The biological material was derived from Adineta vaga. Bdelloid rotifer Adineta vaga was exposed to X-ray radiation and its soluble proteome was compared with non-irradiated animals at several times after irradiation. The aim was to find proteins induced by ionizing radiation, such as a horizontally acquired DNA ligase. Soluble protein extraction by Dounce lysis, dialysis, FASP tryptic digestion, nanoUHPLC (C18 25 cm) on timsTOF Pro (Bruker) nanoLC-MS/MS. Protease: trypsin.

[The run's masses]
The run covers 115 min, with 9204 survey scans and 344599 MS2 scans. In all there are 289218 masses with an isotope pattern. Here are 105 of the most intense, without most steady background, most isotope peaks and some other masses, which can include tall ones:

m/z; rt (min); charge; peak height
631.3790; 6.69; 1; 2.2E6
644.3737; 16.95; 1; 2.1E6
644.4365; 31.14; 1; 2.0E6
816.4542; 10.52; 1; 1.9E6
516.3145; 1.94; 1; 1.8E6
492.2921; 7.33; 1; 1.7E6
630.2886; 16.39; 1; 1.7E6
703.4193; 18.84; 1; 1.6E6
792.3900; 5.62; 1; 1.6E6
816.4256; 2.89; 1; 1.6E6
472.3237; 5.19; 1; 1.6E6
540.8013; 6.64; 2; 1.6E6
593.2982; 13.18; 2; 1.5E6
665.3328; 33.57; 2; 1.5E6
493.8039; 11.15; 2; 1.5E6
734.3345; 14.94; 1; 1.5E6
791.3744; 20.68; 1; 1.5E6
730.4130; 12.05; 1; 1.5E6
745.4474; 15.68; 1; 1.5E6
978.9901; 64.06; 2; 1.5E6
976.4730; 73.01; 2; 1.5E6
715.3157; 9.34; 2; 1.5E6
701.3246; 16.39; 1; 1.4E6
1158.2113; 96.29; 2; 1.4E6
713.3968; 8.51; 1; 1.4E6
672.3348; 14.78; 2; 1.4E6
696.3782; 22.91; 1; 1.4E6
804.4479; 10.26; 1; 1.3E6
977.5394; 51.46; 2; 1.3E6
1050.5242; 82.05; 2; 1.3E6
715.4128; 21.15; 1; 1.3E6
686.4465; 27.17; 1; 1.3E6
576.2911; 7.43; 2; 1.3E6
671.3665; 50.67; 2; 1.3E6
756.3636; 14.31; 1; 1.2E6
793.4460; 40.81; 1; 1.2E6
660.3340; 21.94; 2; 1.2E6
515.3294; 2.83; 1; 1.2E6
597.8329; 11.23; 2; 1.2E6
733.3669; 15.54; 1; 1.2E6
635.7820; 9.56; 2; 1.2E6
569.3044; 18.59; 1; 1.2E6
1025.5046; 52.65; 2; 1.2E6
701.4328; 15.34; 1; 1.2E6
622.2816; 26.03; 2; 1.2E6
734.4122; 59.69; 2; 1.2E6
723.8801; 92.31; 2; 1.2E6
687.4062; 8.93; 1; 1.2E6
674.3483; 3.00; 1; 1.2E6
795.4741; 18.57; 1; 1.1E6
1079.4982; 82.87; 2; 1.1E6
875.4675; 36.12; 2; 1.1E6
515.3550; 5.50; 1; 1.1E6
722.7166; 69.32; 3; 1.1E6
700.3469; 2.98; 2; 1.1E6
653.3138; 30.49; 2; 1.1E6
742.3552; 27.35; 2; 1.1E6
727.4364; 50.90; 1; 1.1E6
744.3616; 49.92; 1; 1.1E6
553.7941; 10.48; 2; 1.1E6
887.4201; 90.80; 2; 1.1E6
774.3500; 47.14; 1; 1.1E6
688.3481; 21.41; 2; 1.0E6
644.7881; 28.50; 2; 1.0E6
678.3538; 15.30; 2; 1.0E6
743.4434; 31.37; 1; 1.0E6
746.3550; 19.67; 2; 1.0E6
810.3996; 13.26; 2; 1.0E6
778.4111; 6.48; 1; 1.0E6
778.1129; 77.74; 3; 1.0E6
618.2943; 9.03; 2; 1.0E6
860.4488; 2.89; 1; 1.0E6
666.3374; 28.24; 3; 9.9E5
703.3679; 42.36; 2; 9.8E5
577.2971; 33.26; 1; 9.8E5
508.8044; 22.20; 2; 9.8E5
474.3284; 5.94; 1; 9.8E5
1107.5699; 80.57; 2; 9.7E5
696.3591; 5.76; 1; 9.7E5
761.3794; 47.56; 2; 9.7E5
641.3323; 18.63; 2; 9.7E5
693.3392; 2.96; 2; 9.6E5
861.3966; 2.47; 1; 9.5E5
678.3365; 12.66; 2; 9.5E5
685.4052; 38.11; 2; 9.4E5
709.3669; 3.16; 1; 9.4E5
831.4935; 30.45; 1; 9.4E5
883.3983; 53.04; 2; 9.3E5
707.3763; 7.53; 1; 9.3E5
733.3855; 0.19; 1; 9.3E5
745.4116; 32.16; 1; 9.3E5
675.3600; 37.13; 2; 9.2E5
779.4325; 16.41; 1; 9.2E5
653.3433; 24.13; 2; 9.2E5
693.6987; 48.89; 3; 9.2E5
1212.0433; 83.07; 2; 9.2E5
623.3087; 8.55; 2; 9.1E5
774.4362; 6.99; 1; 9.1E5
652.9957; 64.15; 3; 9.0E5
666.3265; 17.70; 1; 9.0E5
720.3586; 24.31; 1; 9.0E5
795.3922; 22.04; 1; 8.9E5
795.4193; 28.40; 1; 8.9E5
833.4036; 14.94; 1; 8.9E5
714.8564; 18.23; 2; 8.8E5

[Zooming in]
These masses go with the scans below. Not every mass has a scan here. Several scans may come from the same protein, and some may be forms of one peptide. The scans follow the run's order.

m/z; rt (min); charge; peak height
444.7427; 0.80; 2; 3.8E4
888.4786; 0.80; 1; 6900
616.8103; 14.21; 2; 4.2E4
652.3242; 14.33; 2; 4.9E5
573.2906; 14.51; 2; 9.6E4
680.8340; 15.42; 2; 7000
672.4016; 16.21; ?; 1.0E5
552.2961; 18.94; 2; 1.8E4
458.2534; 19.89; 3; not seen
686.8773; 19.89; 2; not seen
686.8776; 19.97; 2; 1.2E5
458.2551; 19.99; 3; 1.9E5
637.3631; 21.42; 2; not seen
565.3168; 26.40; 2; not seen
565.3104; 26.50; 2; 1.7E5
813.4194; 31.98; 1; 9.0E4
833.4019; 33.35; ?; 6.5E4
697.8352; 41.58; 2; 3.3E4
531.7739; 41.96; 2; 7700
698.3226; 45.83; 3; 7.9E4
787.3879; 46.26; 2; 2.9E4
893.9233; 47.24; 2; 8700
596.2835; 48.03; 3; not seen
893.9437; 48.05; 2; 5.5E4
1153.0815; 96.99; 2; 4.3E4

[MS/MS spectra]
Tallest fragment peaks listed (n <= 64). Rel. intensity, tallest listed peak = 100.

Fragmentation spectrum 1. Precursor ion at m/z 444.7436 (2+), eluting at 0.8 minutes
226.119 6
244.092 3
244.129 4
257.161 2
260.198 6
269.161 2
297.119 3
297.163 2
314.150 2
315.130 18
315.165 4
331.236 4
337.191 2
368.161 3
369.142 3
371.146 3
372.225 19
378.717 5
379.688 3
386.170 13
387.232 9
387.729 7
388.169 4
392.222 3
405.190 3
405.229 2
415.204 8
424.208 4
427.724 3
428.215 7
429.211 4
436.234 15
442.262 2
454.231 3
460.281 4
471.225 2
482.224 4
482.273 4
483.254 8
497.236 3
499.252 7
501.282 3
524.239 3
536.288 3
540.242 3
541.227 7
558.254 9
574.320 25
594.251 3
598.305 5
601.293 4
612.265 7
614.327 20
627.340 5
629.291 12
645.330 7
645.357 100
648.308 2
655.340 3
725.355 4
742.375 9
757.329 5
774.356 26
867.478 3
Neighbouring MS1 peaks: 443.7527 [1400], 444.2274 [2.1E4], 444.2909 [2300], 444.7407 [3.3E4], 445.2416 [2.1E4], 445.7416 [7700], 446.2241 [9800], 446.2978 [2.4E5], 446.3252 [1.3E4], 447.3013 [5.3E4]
Candidate sequences:
- DKANEALK (99%)
Peak labels: y6 645.357, y5 574.320, ANE internal 315.130, parent-17^2 436.234, ANEA internal 386.170, b6 629.291, b5 558.254, b7 742.375, y7^2 387.232, NEAL internal 428.215, b5-17 541.227, b6-17 612.265, y2 260.198, b2-18 226.119, y7-17^2 378.717, y6-18 627.340, b2 244.129, b4 429.211, b3 315.165, a6 601.293, y4 460.281, b7-17 725.355, y3 331.236, NE internal 244.092, b5-18 540.242, ANE-18 internal 297.119, y4-18 442.262

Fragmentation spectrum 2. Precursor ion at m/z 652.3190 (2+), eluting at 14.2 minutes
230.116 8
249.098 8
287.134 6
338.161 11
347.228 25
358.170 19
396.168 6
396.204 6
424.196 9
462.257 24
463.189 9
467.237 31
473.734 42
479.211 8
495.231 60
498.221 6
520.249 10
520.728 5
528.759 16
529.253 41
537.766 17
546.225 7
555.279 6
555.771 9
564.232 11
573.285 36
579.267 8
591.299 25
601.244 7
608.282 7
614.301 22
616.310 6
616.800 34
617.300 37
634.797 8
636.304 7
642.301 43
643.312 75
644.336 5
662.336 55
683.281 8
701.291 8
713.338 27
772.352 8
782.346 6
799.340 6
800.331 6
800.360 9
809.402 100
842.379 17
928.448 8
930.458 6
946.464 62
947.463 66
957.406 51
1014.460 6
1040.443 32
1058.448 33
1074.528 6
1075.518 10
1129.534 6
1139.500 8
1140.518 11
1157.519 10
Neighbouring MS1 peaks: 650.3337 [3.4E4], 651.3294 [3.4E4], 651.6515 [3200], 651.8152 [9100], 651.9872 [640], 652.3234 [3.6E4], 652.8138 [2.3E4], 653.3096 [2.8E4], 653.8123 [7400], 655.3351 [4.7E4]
Candidate sequences:
- ASAQHFAEDTVK (99%)
Peak labels: y7 809.402, parent-18^2 643.312, y8 iso1 947.463, y8 946.464, b5 495.231, y6 662.336, b9 957.406, b6 642.301, y8^2 473.734, y9-17^2 529.253, y11^2 iso1 617.300, y10^2 573.285, y11^2 616.800, b10 1058.448, b10-18 1040.443, a5 467.237, b7 713.338, y3 347.228, y5 591.299, y4 462.257, a6 614.301, b4 358.170, b8 842.379, y9^2 537.766, y9-18^2 528.759, b11 1157.519, SAQH internal 424.196, b11-18 1139.500, b9^2 479.211, y8-18 928.448, b3 230.116, b11^2 579.267, y11-17^2 608.282, y9 1074.528, a11 1129.534, SAQ internal 287.134, y7-18^2 396.204, b10-18^2 520.728

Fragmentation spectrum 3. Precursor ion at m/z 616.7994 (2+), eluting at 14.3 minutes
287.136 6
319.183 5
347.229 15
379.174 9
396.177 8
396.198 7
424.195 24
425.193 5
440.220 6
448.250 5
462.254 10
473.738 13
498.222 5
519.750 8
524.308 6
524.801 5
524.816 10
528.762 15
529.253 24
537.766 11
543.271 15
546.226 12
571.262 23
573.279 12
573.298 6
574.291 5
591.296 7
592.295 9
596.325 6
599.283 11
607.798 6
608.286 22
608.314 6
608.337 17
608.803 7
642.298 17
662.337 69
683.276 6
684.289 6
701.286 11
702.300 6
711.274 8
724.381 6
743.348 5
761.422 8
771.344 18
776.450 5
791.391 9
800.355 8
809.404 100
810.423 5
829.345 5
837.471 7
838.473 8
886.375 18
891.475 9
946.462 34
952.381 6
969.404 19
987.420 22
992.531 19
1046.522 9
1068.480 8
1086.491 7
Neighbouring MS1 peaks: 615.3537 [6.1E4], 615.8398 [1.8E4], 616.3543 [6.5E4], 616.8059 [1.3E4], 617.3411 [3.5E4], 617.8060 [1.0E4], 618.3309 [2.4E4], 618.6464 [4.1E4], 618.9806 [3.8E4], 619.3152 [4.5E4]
Relative to scan 2, the neutral mass is about 71.04 Da lighter. The peaks in common include that scan's y4, y5, y6, y7, y8, y8^2, y9^2 and y10^2. Shifted by that mass: scan 2's b4 to 287.136 (b3 here), b5 to 424.195 (b4 here), b6 to 571.262 (b5 here), b7 to 642.298 (b6 here), b8 to 771.344 (b7 here).
Candidate sequences:
- SAQHFAEDTVK (99%)
Peak labels: y7 809.404, y6 662.337, y8 946.462, b4 424.195, y9-17^2 529.253, b5 571.262, parent-17^2 608.286, b9 987.420, b9-18 969.404, b8 886.375, b7 771.344, b6 642.298, y9-18^2 528.762, y3 347.229, a5 543.271, y8^2 473.738, y10^2 573.279, y9^2 537.766, y4 462.254, y7-18 791.391, b10-18 1068.480, y5 591.296, b10 1086.491, y7-18^2 396.198, b3 287.136, parent-18^2 607.798, a7 743.348

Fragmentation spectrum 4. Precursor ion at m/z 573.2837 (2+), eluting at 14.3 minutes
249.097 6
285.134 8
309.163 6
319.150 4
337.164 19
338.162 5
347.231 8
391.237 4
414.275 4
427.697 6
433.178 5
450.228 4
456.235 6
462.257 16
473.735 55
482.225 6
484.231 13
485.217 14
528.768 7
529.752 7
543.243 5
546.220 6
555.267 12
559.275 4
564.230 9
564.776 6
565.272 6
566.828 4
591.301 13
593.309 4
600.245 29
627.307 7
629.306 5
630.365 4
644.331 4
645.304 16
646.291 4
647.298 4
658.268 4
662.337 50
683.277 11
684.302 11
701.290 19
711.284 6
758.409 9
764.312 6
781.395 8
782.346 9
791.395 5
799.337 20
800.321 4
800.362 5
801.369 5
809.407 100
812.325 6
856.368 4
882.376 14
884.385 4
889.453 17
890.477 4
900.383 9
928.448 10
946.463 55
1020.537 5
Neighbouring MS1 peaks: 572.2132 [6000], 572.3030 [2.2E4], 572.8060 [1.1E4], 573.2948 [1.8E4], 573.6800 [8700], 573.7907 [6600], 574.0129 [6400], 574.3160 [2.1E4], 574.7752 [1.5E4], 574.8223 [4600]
Relative to scan 3, this peptide measures about 87.03 Da lighter. The peaks in common include scan 3's y3, y4, y5, y6, y7, y8 and y8^2. Moved by the same mass: that scan's b4 to 337.164 (b3 here), b5 to 484.231 (b4 here), b6 to 555.267 (b5 here), b7 to 684.302 (b6 here), b8 to 799.337 (b7 here).
Candidate sequences:
- AQHFAEDTVK (99%)
Peak labels: y7 809.407, y8^2 473.735, y8 946.463, y6 662.337, b7 799.337, b3 337.164, y4 462.257, y6-17 645.304, b8-18 882.376, HFAE internal 485.217, y5 591.301, b4 484.231, b5 555.267, b6 684.302, y8-18 928.448, b8 900.383, HF internal 285.134, y3 347.231, y9-18^2 528.768, a4 456.235, parent-17^2 564.776, a3 309.163, y7-18 791.395, b3-18 319.150, y6-18 644.331

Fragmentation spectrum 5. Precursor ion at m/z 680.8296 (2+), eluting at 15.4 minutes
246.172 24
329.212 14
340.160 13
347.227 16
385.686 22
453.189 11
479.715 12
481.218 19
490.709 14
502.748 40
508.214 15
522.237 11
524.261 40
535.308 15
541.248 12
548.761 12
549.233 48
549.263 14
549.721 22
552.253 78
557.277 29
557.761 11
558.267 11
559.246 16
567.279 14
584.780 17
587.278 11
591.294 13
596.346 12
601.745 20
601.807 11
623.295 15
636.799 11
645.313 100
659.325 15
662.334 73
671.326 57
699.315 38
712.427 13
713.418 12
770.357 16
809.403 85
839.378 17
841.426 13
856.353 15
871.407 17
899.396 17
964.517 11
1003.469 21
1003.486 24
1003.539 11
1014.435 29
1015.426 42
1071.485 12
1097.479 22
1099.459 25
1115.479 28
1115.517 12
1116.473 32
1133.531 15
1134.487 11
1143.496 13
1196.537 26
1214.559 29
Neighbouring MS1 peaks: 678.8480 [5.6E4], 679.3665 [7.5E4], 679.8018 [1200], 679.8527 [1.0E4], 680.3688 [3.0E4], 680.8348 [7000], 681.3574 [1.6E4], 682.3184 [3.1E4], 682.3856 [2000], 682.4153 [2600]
Relative to scan 2, this peptide measures about 57.02 Da heavier. The peaks in common include scan 2's y3, y5, y6 and y7. Moved by the same mass: scan 2's b5 to 552.253, b6 to 699.315, b7 to 770.357, b8 to 899.396, b9 to 1014.435.
Candidate sequences:
- ASAQH[Carbamidomethyl]FAEDTVK (90%)
Peak labels: y11^2 645.313, y7 809.403, b5 552.253, y6 662.334, a6 671.326, b10-18^2 549.233, a5 524.261, b6 699.315, b10 iso1 1116.473, y9-18^2 557.277, b9 1014.435, b11 1214.559, b10 1115.479, b11-18 1196.537, y8 1003.486, b10-17^2 549.721, b7^2 385.686, b10-18 1097.479, SAQH[Carbamidomethyl] internal 481.218, a8 871.407, b8 899.396, y3 347.227, b7 770.357, y3-18 329.212, y5 591.294, b4-18 340.160, AQH[Carbamidomethyl]F internal 541.248, y9-17^2 iso1 558.267, y11-17^2 636.799, y9-17^2 557.761

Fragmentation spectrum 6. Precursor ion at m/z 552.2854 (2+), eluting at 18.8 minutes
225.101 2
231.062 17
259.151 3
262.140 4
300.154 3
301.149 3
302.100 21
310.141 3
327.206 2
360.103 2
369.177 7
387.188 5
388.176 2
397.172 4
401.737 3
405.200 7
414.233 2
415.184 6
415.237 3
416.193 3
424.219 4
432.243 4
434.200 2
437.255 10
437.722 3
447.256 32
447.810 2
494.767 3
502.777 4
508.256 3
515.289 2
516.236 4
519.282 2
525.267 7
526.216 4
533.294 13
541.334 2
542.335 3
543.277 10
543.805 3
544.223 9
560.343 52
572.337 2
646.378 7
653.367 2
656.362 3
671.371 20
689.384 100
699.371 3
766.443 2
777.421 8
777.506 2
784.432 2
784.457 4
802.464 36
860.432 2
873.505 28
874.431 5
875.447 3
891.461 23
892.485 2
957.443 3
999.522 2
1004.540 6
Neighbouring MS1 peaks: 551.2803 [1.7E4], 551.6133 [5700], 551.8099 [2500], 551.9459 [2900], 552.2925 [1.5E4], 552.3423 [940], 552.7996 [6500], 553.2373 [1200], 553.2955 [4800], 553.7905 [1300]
Candidate sequences:
- DDAIELGKDK (99%)
Peak labels: y6 689.384, y5 560.343, y7 802.464, y4 447.256, y8 873.505, b3 302.100, y6-18 671.371, b2 231.062, parent-18^2 543.277, y8^2 437.255, b5 544.223, b4 415.184, a4 387.188, b5-18 526.216, y2 262.140, y7-18 784.457, b4-18 397.172, y7^2 401.737, DAI internal 300.154, GKD internal 301.149, y5-18 542.335, b9 957.443, y9^2 494.767, LGKD internal 414.233

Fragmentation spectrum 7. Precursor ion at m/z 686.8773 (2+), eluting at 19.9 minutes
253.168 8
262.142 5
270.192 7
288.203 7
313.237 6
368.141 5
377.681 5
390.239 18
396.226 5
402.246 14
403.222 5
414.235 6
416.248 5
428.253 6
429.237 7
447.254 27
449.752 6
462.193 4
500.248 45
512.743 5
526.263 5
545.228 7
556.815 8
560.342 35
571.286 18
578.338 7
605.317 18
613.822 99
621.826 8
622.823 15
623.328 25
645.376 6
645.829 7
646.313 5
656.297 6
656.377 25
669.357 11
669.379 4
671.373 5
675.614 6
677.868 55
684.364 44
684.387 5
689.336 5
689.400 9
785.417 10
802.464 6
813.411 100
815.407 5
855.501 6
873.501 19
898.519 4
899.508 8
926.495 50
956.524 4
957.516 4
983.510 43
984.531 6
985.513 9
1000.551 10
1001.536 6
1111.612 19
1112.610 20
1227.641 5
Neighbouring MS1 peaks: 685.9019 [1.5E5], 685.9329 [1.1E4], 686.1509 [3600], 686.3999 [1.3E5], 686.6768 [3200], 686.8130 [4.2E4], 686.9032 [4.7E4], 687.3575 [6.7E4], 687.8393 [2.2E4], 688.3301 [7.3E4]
Relative to scan 6, this peptide measures about 269.18 Da heavier. Shared peaks include that scan's y2, y4, y5, y7 and y8. Moved by the same mass: that scan's b2 to 500.248 (b4 here), b3 to 571.286 (b5 here), b4 to 684.364 (b6 here), b5 to 813.411 (b7 here).
Candidate sequences:
- LRDDAIELGKDK (99%)
Peak labels: b7 813.411, b11^2 613.822, parent-18^2 677.868, b8 926.495, b4 500.248, b6 684.364, b9 983.510, y5 560.342, y4 447.254, a6 656.377, b10 iso1 1112.610, b10 1111.612, y8 873.501, b5 571.286, b11-17^2 605.317, y3 390.239, a7 785.417, y11-17^2 621.826, b2-17 253.168, y4-18 429.237, b2 270.192, y8-18 855.501, LGKD internal 414.235, y7 802.464, y8-18^2 428.253, y2 262.142, y6-18 671.373

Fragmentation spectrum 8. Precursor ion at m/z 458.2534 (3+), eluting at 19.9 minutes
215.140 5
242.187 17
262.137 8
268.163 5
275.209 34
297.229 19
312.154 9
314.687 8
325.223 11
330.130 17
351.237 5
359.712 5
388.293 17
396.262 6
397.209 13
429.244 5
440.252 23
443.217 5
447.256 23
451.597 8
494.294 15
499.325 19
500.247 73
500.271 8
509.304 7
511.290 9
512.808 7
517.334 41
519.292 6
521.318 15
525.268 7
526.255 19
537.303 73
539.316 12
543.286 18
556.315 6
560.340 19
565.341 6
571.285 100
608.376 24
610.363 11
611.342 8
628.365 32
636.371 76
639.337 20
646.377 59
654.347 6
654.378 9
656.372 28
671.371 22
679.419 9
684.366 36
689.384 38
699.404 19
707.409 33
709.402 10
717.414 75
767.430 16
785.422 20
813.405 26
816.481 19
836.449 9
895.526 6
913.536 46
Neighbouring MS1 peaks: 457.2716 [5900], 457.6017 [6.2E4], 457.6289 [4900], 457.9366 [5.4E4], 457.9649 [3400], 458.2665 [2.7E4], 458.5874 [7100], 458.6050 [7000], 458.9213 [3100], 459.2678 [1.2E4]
Same neutral mass as scan 7, in a different charge state and at about the same time. The peaks in common include scan 7's b4, b5, b6, b7, y2, y4 and y5.
Candidate sequences:
- LRDDAIELGKDK (99%)
Peak labels: b5 571.285, b4 500.247, y6 689.384, b6 684.366, a6 656.372, b7 813.405, y4 447.256, y6-18 671.371, y5 560.340, y10-18^2 543.286, y2 262.137, b10^2 556.315, y4-18 429.244

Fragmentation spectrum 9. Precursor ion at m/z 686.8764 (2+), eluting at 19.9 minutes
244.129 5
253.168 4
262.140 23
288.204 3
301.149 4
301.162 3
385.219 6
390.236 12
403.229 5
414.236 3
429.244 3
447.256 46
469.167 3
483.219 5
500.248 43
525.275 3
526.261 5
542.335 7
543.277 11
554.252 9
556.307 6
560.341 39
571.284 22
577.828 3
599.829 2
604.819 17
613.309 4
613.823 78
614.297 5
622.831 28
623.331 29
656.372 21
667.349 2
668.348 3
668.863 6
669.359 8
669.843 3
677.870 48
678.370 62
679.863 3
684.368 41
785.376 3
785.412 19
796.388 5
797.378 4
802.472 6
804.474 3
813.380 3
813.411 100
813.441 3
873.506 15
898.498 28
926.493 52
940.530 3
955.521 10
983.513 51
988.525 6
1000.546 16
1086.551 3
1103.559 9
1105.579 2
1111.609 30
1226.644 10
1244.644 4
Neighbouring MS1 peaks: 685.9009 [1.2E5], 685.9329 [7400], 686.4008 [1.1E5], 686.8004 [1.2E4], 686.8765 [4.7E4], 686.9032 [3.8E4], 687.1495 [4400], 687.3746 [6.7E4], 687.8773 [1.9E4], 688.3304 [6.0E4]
The same neutral mass as scan 8, in a different charge state and at about the same time. Recurring here: scan 8's b4, b5, b6, b7, b10^2, y2, y4 and y5.
Candidate sequences:
- LRDDAIELGKDK (99%)
Peak labels: b7 813.411, b11^2 613.823, parent-17^2 678.370, b8 926.493, b9 983.513, parent-18^2 677.870, y4 447.256, b4 500.248, b6 684.368, y5 560.341, b10 1111.609, a8 898.498, y2 262.140, b5 571.284, a6 656.372, a7 785.412, b11-18^2 604.819, y8 873.506, y3 390.236, y10-18^2 543.277, b11 1226.644, a9 955.521, y10 1103.559, b5-17 554.252, y5-18 542.335, y9 988.525, b3 385.219, y7 802.472, b10^2 556.307, b4-17 483.219, b7-17 796.388, y2-18 244.129, GKD internal 301.149, b2-17 253.168, LGKD internal 414.236, y4-18 429.244, b6-17 667.349

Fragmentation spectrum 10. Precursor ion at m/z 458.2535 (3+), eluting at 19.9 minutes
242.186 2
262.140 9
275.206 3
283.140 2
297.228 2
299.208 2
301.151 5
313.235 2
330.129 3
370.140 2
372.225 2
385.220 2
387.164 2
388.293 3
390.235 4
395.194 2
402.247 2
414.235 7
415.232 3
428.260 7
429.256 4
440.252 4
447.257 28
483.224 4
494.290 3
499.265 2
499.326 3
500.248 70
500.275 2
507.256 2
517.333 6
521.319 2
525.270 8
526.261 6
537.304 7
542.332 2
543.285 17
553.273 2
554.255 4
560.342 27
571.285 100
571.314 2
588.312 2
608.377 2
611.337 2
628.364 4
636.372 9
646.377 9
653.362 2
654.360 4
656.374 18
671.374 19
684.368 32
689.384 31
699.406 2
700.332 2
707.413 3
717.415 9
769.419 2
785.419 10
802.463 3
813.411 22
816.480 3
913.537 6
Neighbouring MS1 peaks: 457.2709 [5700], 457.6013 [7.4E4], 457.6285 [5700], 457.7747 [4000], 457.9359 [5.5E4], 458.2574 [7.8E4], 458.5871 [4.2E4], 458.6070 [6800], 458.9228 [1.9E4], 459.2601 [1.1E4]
Same precursor as scan 8 and at about the same time. The peaks in common include that scan's b4, b5, b6, b7, y2, y4, y5 and y6.
Candidate sequences:
- LRDDAIELGKDK (99%)
Peak labels: b5 571.285, b4 500.248, b6 684.368, y6 689.384, y4 447.257, y5 560.342, b7 813.411, y6-18 671.374, a6 656.374, a7 785.419, y2 262.140, LGKD internal 414.235, GKD internal 301.151, b4-17 483.224, y3 390.235, b5-17 554.255, y7 802.463, b3 385.220, b5-18 553.273, y3-18 372.225, y5-18 542.332, RDD internal 387.164, LGK internal 299.208

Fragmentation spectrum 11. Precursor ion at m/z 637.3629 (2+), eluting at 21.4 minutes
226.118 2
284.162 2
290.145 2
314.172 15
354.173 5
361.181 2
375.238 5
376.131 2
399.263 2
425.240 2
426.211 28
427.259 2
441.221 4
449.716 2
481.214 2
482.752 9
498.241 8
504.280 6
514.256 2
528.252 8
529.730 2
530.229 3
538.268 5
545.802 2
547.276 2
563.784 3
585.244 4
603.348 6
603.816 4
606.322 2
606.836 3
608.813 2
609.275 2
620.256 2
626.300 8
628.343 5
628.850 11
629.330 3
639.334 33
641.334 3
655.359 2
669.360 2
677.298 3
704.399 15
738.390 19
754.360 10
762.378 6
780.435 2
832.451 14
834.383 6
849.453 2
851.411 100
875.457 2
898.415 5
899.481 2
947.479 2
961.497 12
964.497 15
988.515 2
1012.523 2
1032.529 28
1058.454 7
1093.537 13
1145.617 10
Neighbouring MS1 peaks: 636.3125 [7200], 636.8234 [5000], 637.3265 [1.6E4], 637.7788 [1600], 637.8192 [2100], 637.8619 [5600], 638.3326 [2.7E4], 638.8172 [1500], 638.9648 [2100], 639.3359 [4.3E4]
Candidate sequences:
- KLAEQTVELSR (99%)
Peak labels: y9 1032.529, LAE internal 314.172, y6 704.399, y7 832.451, y8 961.497, parent-17^2 628.850, y10 1145.617, y4 504.280, y5 603.348, parent-18^2 628.343, y3 375.238, b4-17 425.240, b8 899.481

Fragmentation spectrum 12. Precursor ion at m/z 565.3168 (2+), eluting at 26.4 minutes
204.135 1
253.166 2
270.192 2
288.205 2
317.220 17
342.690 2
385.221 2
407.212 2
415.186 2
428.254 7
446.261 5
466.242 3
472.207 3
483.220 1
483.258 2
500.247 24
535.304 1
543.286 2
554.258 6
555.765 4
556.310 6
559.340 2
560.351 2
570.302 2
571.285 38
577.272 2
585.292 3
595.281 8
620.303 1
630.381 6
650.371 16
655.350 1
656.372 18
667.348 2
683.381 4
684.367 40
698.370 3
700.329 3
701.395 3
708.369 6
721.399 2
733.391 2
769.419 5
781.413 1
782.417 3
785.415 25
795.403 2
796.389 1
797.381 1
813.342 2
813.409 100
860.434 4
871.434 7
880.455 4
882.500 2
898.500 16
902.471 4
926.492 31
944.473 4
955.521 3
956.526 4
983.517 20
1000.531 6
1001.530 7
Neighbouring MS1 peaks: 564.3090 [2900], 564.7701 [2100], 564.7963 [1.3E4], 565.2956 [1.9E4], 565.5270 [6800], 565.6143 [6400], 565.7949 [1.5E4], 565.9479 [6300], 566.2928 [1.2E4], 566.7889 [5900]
Against scan 9, this peptide measures about 243.12 Da lighter. The peaks in common include that scan's b3, b4, b5, b6, b7, b8 and b9. Shifted by that mass: scan 9's y4 to 204.135 (y2 here), y5 to 317.220 (y3 here), y7 to 559.340 (y5 here), y8 to 630.381 (y6 here), y10 to 860.434 (y8 here).
Candidate sequences:
- LRDDAIELGK (99%)
Peak labels: b7 813.409, b6 684.367, b5 571.285, b8 926.492, a7 785.415, b4 500.247, b9 983.517, a6 656.372, y3 317.220, a8 898.500, y4-18 428.254, b5-17 554.258, parent-18^2 556.310, y6 630.381, y4 446.261, y8 860.434, a9 iso1 956.526, a9 955.521, b2-17 253.166, a5 543.286, b9-18^2 483.258, b7-18 795.403, b6-17 667.348, y5 559.340, b7^2 407.212, b3 385.221, b2 270.192, b6^2 342.690, DDAI internal 415.186, y2 204.135, b4-17 483.220, b7-17 796.389

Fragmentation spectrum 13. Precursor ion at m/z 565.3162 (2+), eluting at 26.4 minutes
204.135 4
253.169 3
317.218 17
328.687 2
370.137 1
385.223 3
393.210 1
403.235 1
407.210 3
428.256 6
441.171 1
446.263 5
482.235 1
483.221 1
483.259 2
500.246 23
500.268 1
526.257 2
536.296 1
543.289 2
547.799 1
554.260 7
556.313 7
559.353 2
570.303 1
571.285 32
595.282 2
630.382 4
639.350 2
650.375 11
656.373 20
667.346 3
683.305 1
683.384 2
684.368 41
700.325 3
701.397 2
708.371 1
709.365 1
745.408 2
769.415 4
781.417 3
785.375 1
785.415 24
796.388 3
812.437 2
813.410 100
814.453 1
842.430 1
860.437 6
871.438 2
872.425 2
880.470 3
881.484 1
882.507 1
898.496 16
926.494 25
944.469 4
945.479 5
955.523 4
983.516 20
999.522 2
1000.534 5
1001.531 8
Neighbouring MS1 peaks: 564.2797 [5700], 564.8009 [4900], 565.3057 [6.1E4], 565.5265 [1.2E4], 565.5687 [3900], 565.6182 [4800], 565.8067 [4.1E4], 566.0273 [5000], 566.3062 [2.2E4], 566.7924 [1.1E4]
The same precursor as scan 12 and at about the same time. Shared peaks include that scan's b7^2, b8, b9, y2, y3, y4, y6 and y8.
Candidate sequences:
- LRDDAIELGK (99%)
Peak labels: b7 813.410, b6 684.368, b5 571.285, b8 926.494, a7 785.415, b4 500.246, a6 656.373, b9 983.516, y3 317.218, a8 898.496, b5-17 554.260, parent-18^2 556.313, y8 860.437, y4 446.263, y6 630.382, a9 955.523, y2 204.135, b2-17 253.169, b7^2 407.210, b7-17 796.388, b3 385.223, b6-17 667.346, b9-18^2 483.259, y7 745.408, a5 543.289, b4-17 483.221, y8-18 842.430, b4-18 482.235

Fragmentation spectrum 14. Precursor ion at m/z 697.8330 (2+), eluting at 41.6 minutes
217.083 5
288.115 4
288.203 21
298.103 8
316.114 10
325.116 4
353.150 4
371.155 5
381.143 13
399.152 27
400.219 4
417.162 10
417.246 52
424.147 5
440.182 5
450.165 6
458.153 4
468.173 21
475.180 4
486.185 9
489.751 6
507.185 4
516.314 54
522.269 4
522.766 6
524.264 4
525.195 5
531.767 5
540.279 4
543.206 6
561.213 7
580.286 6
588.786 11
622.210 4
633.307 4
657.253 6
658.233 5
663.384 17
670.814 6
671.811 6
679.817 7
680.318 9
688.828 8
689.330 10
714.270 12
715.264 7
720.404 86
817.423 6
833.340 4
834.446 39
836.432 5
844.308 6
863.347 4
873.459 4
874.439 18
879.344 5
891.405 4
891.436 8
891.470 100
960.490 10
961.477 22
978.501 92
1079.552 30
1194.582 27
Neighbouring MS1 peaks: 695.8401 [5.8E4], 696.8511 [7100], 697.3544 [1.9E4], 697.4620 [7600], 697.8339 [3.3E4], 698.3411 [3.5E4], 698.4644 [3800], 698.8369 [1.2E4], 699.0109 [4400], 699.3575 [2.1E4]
Candidate sequences:
- EADTSGNGFVELR (99%)
Peak labels: y8 891.470, y9 978.501, y6 720.404, y4 516.314, y3 417.246, y7 834.446, y10 1079.552, y11 1194.582, b4-18 399.152, y9-17 961.477, y2 288.203, y8-17 874.439, y5 663.384, b8-18 714.270, y11-18^2 588.786, b3 316.114, b4 417.162, y9-18 960.490, parent-18^2 iso1 689.330, b5-18 486.185, b3-18 298.103, parent-18^2 688.828, b6 561.213, y7-17 817.423, y9^2 489.751, b7-18 657.253, b6-18 543.206, b9 879.344, b7-17 658.233, y10-17^2 531.767, DT internal 217.083, y10^2 540.279, y8-18 873.459, y3-17 400.219, y12^2 633.307

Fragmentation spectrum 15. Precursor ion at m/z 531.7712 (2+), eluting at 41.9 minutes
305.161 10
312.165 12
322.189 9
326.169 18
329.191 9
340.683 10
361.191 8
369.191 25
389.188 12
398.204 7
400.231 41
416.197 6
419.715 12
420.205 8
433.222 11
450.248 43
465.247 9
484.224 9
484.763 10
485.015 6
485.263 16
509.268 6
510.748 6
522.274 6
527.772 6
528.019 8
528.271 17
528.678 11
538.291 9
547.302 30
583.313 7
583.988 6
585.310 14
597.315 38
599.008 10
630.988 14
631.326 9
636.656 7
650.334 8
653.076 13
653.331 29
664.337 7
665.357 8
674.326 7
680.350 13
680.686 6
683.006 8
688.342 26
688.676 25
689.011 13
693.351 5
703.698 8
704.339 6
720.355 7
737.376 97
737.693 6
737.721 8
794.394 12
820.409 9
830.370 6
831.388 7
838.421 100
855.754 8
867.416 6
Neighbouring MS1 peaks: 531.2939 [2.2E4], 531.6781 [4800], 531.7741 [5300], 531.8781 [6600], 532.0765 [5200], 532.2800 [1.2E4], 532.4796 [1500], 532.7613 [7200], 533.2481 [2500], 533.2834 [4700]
Candidate sequences: unknown

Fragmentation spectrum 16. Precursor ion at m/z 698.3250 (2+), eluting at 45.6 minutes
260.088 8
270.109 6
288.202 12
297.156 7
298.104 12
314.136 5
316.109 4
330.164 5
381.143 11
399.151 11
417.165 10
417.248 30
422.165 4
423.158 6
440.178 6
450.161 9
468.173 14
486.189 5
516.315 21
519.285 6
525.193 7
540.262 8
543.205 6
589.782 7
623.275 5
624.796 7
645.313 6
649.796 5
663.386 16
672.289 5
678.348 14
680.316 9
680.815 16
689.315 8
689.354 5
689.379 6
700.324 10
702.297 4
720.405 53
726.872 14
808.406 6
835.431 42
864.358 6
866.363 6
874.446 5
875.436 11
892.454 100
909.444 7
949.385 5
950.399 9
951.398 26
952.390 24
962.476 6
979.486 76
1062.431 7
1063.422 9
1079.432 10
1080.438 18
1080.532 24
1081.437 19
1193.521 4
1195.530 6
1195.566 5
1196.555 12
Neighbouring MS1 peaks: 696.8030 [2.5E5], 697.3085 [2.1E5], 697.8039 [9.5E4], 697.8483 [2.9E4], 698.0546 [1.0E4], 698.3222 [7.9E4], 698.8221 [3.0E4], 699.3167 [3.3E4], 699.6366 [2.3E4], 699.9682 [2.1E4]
Relative to scan 14, the neutral mass is about 0.98 Da heavier. The peaks in common include scan 14's b3, b4, y2, y3, y4, y5 and y6. Shifted by that mass: scan 14's y7 to 835.431, y8 to 892.454, y9 to 979.486, y10 to 1080.532, y11 to 1195.566.
Candidate sequences:
- EADTSGN[Deamidated]GFVELR (99%)
Peak labels: y8 892.454, y9 979.486, y6 720.405, y7 835.431, y3 417.248, y10 1080.532, y4 516.315, y5 663.386, b3-18 298.104, y2 288.202, b4-18 399.151, y8-17 875.436, b4 417.165, parent-18^2 689.315, SGN[Deamidated] internal 260.088, y12-18^2 624.796, b6-18 543.205, y9-17 962.476, b5-18 486.189, y8-18 874.446, y11 1195.566, b3 316.109

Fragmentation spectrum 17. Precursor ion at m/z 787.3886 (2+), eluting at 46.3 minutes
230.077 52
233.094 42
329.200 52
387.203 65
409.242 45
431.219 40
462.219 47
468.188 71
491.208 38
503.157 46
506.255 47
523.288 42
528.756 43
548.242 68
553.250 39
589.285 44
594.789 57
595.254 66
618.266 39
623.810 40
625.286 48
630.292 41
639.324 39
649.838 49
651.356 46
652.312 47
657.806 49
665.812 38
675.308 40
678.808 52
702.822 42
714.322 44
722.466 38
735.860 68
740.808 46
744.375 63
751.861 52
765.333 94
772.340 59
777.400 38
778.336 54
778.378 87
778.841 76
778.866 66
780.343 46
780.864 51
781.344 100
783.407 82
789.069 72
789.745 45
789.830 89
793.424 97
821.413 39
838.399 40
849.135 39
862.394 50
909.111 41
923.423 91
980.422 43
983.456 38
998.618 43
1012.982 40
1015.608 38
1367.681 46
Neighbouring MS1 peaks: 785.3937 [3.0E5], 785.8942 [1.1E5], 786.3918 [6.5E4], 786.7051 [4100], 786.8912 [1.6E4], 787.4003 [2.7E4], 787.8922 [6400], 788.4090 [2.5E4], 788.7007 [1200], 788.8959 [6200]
Candidate sequences:
- HAGSDALEAAQNYVK (99%)
Peak labels: b8 781.344, y7 793.424, b10 923.423, parent-18^2 778.378, b5 468.188, parent-17^2 778.866, b10^2 462.219, b7 652.312, y4-17 506.255, y5 651.356, y3 409.242, b14^2 714.322, y4 523.288

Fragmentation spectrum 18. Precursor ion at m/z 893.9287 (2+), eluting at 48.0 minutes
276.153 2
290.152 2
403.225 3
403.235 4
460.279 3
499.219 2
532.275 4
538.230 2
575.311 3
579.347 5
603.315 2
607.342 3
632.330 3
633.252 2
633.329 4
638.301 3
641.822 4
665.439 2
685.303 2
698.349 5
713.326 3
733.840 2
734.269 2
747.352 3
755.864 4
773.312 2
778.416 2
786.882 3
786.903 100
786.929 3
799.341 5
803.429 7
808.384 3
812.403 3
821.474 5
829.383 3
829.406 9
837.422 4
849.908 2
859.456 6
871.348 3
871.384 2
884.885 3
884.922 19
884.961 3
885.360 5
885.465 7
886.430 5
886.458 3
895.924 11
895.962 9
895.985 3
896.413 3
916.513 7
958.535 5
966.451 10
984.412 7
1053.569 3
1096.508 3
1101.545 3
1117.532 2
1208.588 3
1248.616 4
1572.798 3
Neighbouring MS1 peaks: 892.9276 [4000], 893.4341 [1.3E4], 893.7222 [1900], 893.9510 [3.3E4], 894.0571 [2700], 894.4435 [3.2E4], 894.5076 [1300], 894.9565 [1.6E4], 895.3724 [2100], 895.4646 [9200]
Candidate sequences:
- EFDNGNGHLSLAEIDR (99%)
Peak labels: parent-18^2 884.922, y15^2 829.406, y7 803.429, y8 916.513, b9 984.412, y13^2 698.349, y14^2 755.864, y4 532.275, b8 871.348, y12-18^2 632.330, y3 403.225, y14-17^2 747.352, y9 1053.569, y5 603.315, b7 734.269

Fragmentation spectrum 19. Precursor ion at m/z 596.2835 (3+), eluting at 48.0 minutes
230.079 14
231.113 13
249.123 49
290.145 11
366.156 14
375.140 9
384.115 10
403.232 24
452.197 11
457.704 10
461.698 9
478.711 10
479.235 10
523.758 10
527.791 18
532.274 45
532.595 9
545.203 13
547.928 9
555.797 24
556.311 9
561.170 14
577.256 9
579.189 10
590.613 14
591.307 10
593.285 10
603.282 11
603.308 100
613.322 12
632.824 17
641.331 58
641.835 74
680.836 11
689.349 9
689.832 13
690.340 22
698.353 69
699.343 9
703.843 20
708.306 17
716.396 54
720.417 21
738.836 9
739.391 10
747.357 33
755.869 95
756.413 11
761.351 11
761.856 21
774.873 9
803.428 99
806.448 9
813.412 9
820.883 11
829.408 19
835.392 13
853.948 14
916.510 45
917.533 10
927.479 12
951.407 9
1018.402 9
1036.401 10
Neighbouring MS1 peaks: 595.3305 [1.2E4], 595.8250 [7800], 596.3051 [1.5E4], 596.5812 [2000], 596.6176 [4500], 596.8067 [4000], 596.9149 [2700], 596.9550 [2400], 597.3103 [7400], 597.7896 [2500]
Same neutral mass as scan 18, at another charge and at about the same time. Shared peaks include that scan's y3, y4, y5, y7, y8, y13^2, y14^2 and y15^2.
Candidate sequences:
- EFDNGNGHLSLAEIDR (99%)
Peak labels: y5 603.308, y7 803.428, y14^2 755.869, y12^2 iso1 641.835, y13^2 698.353, y12^2 641.331, y6 716.396, a2 249.123, y8 916.510, y4 532.274, y14-17^2 747.357, y3 403.232, y10^2 555.797, y15^2 829.408, y12-17^2 632.824, parent-17^3 590.613, GNGH internal 366.156, DN internal 230.079, b5-18 545.203, y2 290.145, y15-17^2 820.883, y13-18^2 689.349

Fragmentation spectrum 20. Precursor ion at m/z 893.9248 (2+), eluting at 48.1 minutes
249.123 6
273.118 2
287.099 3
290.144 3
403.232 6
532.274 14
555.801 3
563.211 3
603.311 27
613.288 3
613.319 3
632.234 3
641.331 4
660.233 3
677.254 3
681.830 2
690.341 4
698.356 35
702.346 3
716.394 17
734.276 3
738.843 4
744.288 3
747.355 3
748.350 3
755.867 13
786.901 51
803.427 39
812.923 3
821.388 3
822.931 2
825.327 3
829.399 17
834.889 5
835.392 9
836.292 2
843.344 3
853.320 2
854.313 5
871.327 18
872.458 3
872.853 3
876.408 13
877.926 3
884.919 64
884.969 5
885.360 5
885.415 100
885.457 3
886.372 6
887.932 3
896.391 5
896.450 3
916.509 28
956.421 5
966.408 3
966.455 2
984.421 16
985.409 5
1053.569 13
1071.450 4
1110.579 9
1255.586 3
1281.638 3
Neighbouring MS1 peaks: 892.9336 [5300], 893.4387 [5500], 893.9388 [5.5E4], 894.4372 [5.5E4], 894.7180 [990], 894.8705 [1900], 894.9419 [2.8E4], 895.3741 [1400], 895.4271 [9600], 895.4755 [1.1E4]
The same neutral mass as scan 19, in a different charge state and at about the same time. The peaks in common include that scan's y6, y7, y8, y10^2, y12^2, y13^2, y14^2 and y15^2.
Candidate sequences:
- EFDNGNGHLSLAEIDR (99%)
Peak labels: parent-17^2 885.415, parent-18^2 884.919, y7 803.427, y13^2 698.356, y8 916.509, y5 603.311, b8 871.327, y6 716.394, y15^2 829.399, b9 984.421, y4 532.274, y9 1053.569, y14^2 755.867, y10 1110.579, y3 403.232, a2 249.123, b8-17 854.313, a9 956.421, b10 1071.450, y12^2 641.331, b6 677.254, b9-18 966.408, y10^2 555.801, b5 563.211, y2 290.144, DNG internal 287.099, b6-17 660.233, a8 843.344, y14-17^2 747.355, b7 734.276, b12 1255.586, y2-17 273.118, b8-18 853.320

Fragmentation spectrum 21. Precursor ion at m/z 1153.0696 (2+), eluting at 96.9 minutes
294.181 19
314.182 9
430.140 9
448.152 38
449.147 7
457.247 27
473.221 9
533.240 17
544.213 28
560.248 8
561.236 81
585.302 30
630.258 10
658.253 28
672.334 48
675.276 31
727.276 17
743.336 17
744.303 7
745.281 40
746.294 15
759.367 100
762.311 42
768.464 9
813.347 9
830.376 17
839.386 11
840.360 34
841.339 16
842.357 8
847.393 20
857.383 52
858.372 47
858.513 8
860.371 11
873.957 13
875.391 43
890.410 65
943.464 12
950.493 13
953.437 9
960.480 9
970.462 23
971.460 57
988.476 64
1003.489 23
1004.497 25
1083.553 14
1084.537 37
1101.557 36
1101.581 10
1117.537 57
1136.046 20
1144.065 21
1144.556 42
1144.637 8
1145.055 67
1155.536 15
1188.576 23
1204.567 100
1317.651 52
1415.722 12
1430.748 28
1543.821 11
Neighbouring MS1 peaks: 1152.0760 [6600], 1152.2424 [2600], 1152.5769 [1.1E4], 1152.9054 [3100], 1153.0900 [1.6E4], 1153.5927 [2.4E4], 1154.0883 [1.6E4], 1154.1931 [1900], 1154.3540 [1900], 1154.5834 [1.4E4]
Candidate sequences:
- DSMNLNSLVLNNIMASQYFK at M+3 (85%)
- DSMNLNSLVLN[Deamidated]NIMASQYFK at M+2 (10%)
Deamidation and a 13C precursor both add about 1 Da.
Peak labels, taking the likeliest candidate: b5 561.236, y8-17 iso1 971.460, b8-18 857.383, y5 672.334, b8-17 858.372, b8 875.391, b7 762.311, b7-17 745.281, b4 448.152, y9 1101.557, b6 675.276, y4 585.302, b5-17 544.213, b6-17 658.253, y3 457.247, y8-17 970.462, a8 847.393, y2 294.181, a5 533.240, b4-18 430.140, MNLN internal 473.221, b7-18 744.303

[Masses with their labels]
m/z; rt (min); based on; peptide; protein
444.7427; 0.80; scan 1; DKANEALK; Lea-1B' (D4NWG0)
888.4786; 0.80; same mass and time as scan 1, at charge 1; DKANEALK; Lea-1B' (D4NWG0)
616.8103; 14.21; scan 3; SAQHFAEDTVK; Lea-1B' (D4NWG0)
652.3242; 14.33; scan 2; ASAQHFAEDTVK; Lea-1B' (D4NWG0)
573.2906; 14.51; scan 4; AQHFAEDTVK; Lea-1B' (D4NWG0)
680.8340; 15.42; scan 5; ASAQH[Carbamidomethyl]FAEDTVK; Lea-1B' (D4NWG0)
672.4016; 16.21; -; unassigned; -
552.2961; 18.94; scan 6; DDAIELGKDK; Lea-1B' (D4NWG0)
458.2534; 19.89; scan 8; LRDDAIELGKDK; Lea-1B' (D4NWG0)
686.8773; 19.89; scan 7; LRDDAIELGKDK; Lea-1B' (D4NWG0)
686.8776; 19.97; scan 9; LRDDAIELGKDK; Lea-1B' (D4NWG0)
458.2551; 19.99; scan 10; LRDDAIELGKDK; Lea-1B' (D4NWG0)
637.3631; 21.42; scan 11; KLAEQTVELSR; Lea-1B' (D4NWG0)
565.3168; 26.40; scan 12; LRDDAIELGK; Lea-1B' (D4NWG0)
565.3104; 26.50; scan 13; LRDDAIELGK; Lea-1B' (D4NWG0)
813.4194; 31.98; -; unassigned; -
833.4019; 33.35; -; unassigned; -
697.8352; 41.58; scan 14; EADTSGNGFVELR; EF-hand domain-containing protein (A0A814X5Q8)
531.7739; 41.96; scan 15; unassigned; -
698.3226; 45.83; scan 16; EADTSGN[Deamidated]GFVELR; EF-hand domain-containing protein (A0A814X5Q8)
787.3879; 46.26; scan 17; HAGSDALEAAQNYVK; Lea-1B' (D4NWG0)
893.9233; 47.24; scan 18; EFDNGNGHLSLAEIDR; EF-hand domain-containing protein (A0A814X5Q8)
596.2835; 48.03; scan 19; EFDNGNGHLSLAEIDR; EF-hand domain-containing protein (A0A814X5Q8)
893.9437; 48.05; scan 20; EFDNGNGHLSLAEIDR; EF-hand domain-containing protein (A0A814X5Q8)
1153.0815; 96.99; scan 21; DSMNLNSLVLNNIMASQYFK at M+3; Pre-mRNA-splicing factor 38 (A0A813Q989)

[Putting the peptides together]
- Scans 1, 2, 3, 4, 5, 6, 7, 8, 9, 10, 11, 12, 13 and 17: 9 peptides of Lea-1B' (D4NWG0, Adineta vaga). These scans cover residues 217-228, 244-261, 287-297 and 309-323 of its 354 residues.
- Scans 14, 16, 18, 19 and 20: 2 peptides of EF-hand domain-containing protein (XAT740_LOCUS24217, A0A814X5Q8, Adineta ricciae). These scans cover residues 16-31 and 53-65 of its 163 residues.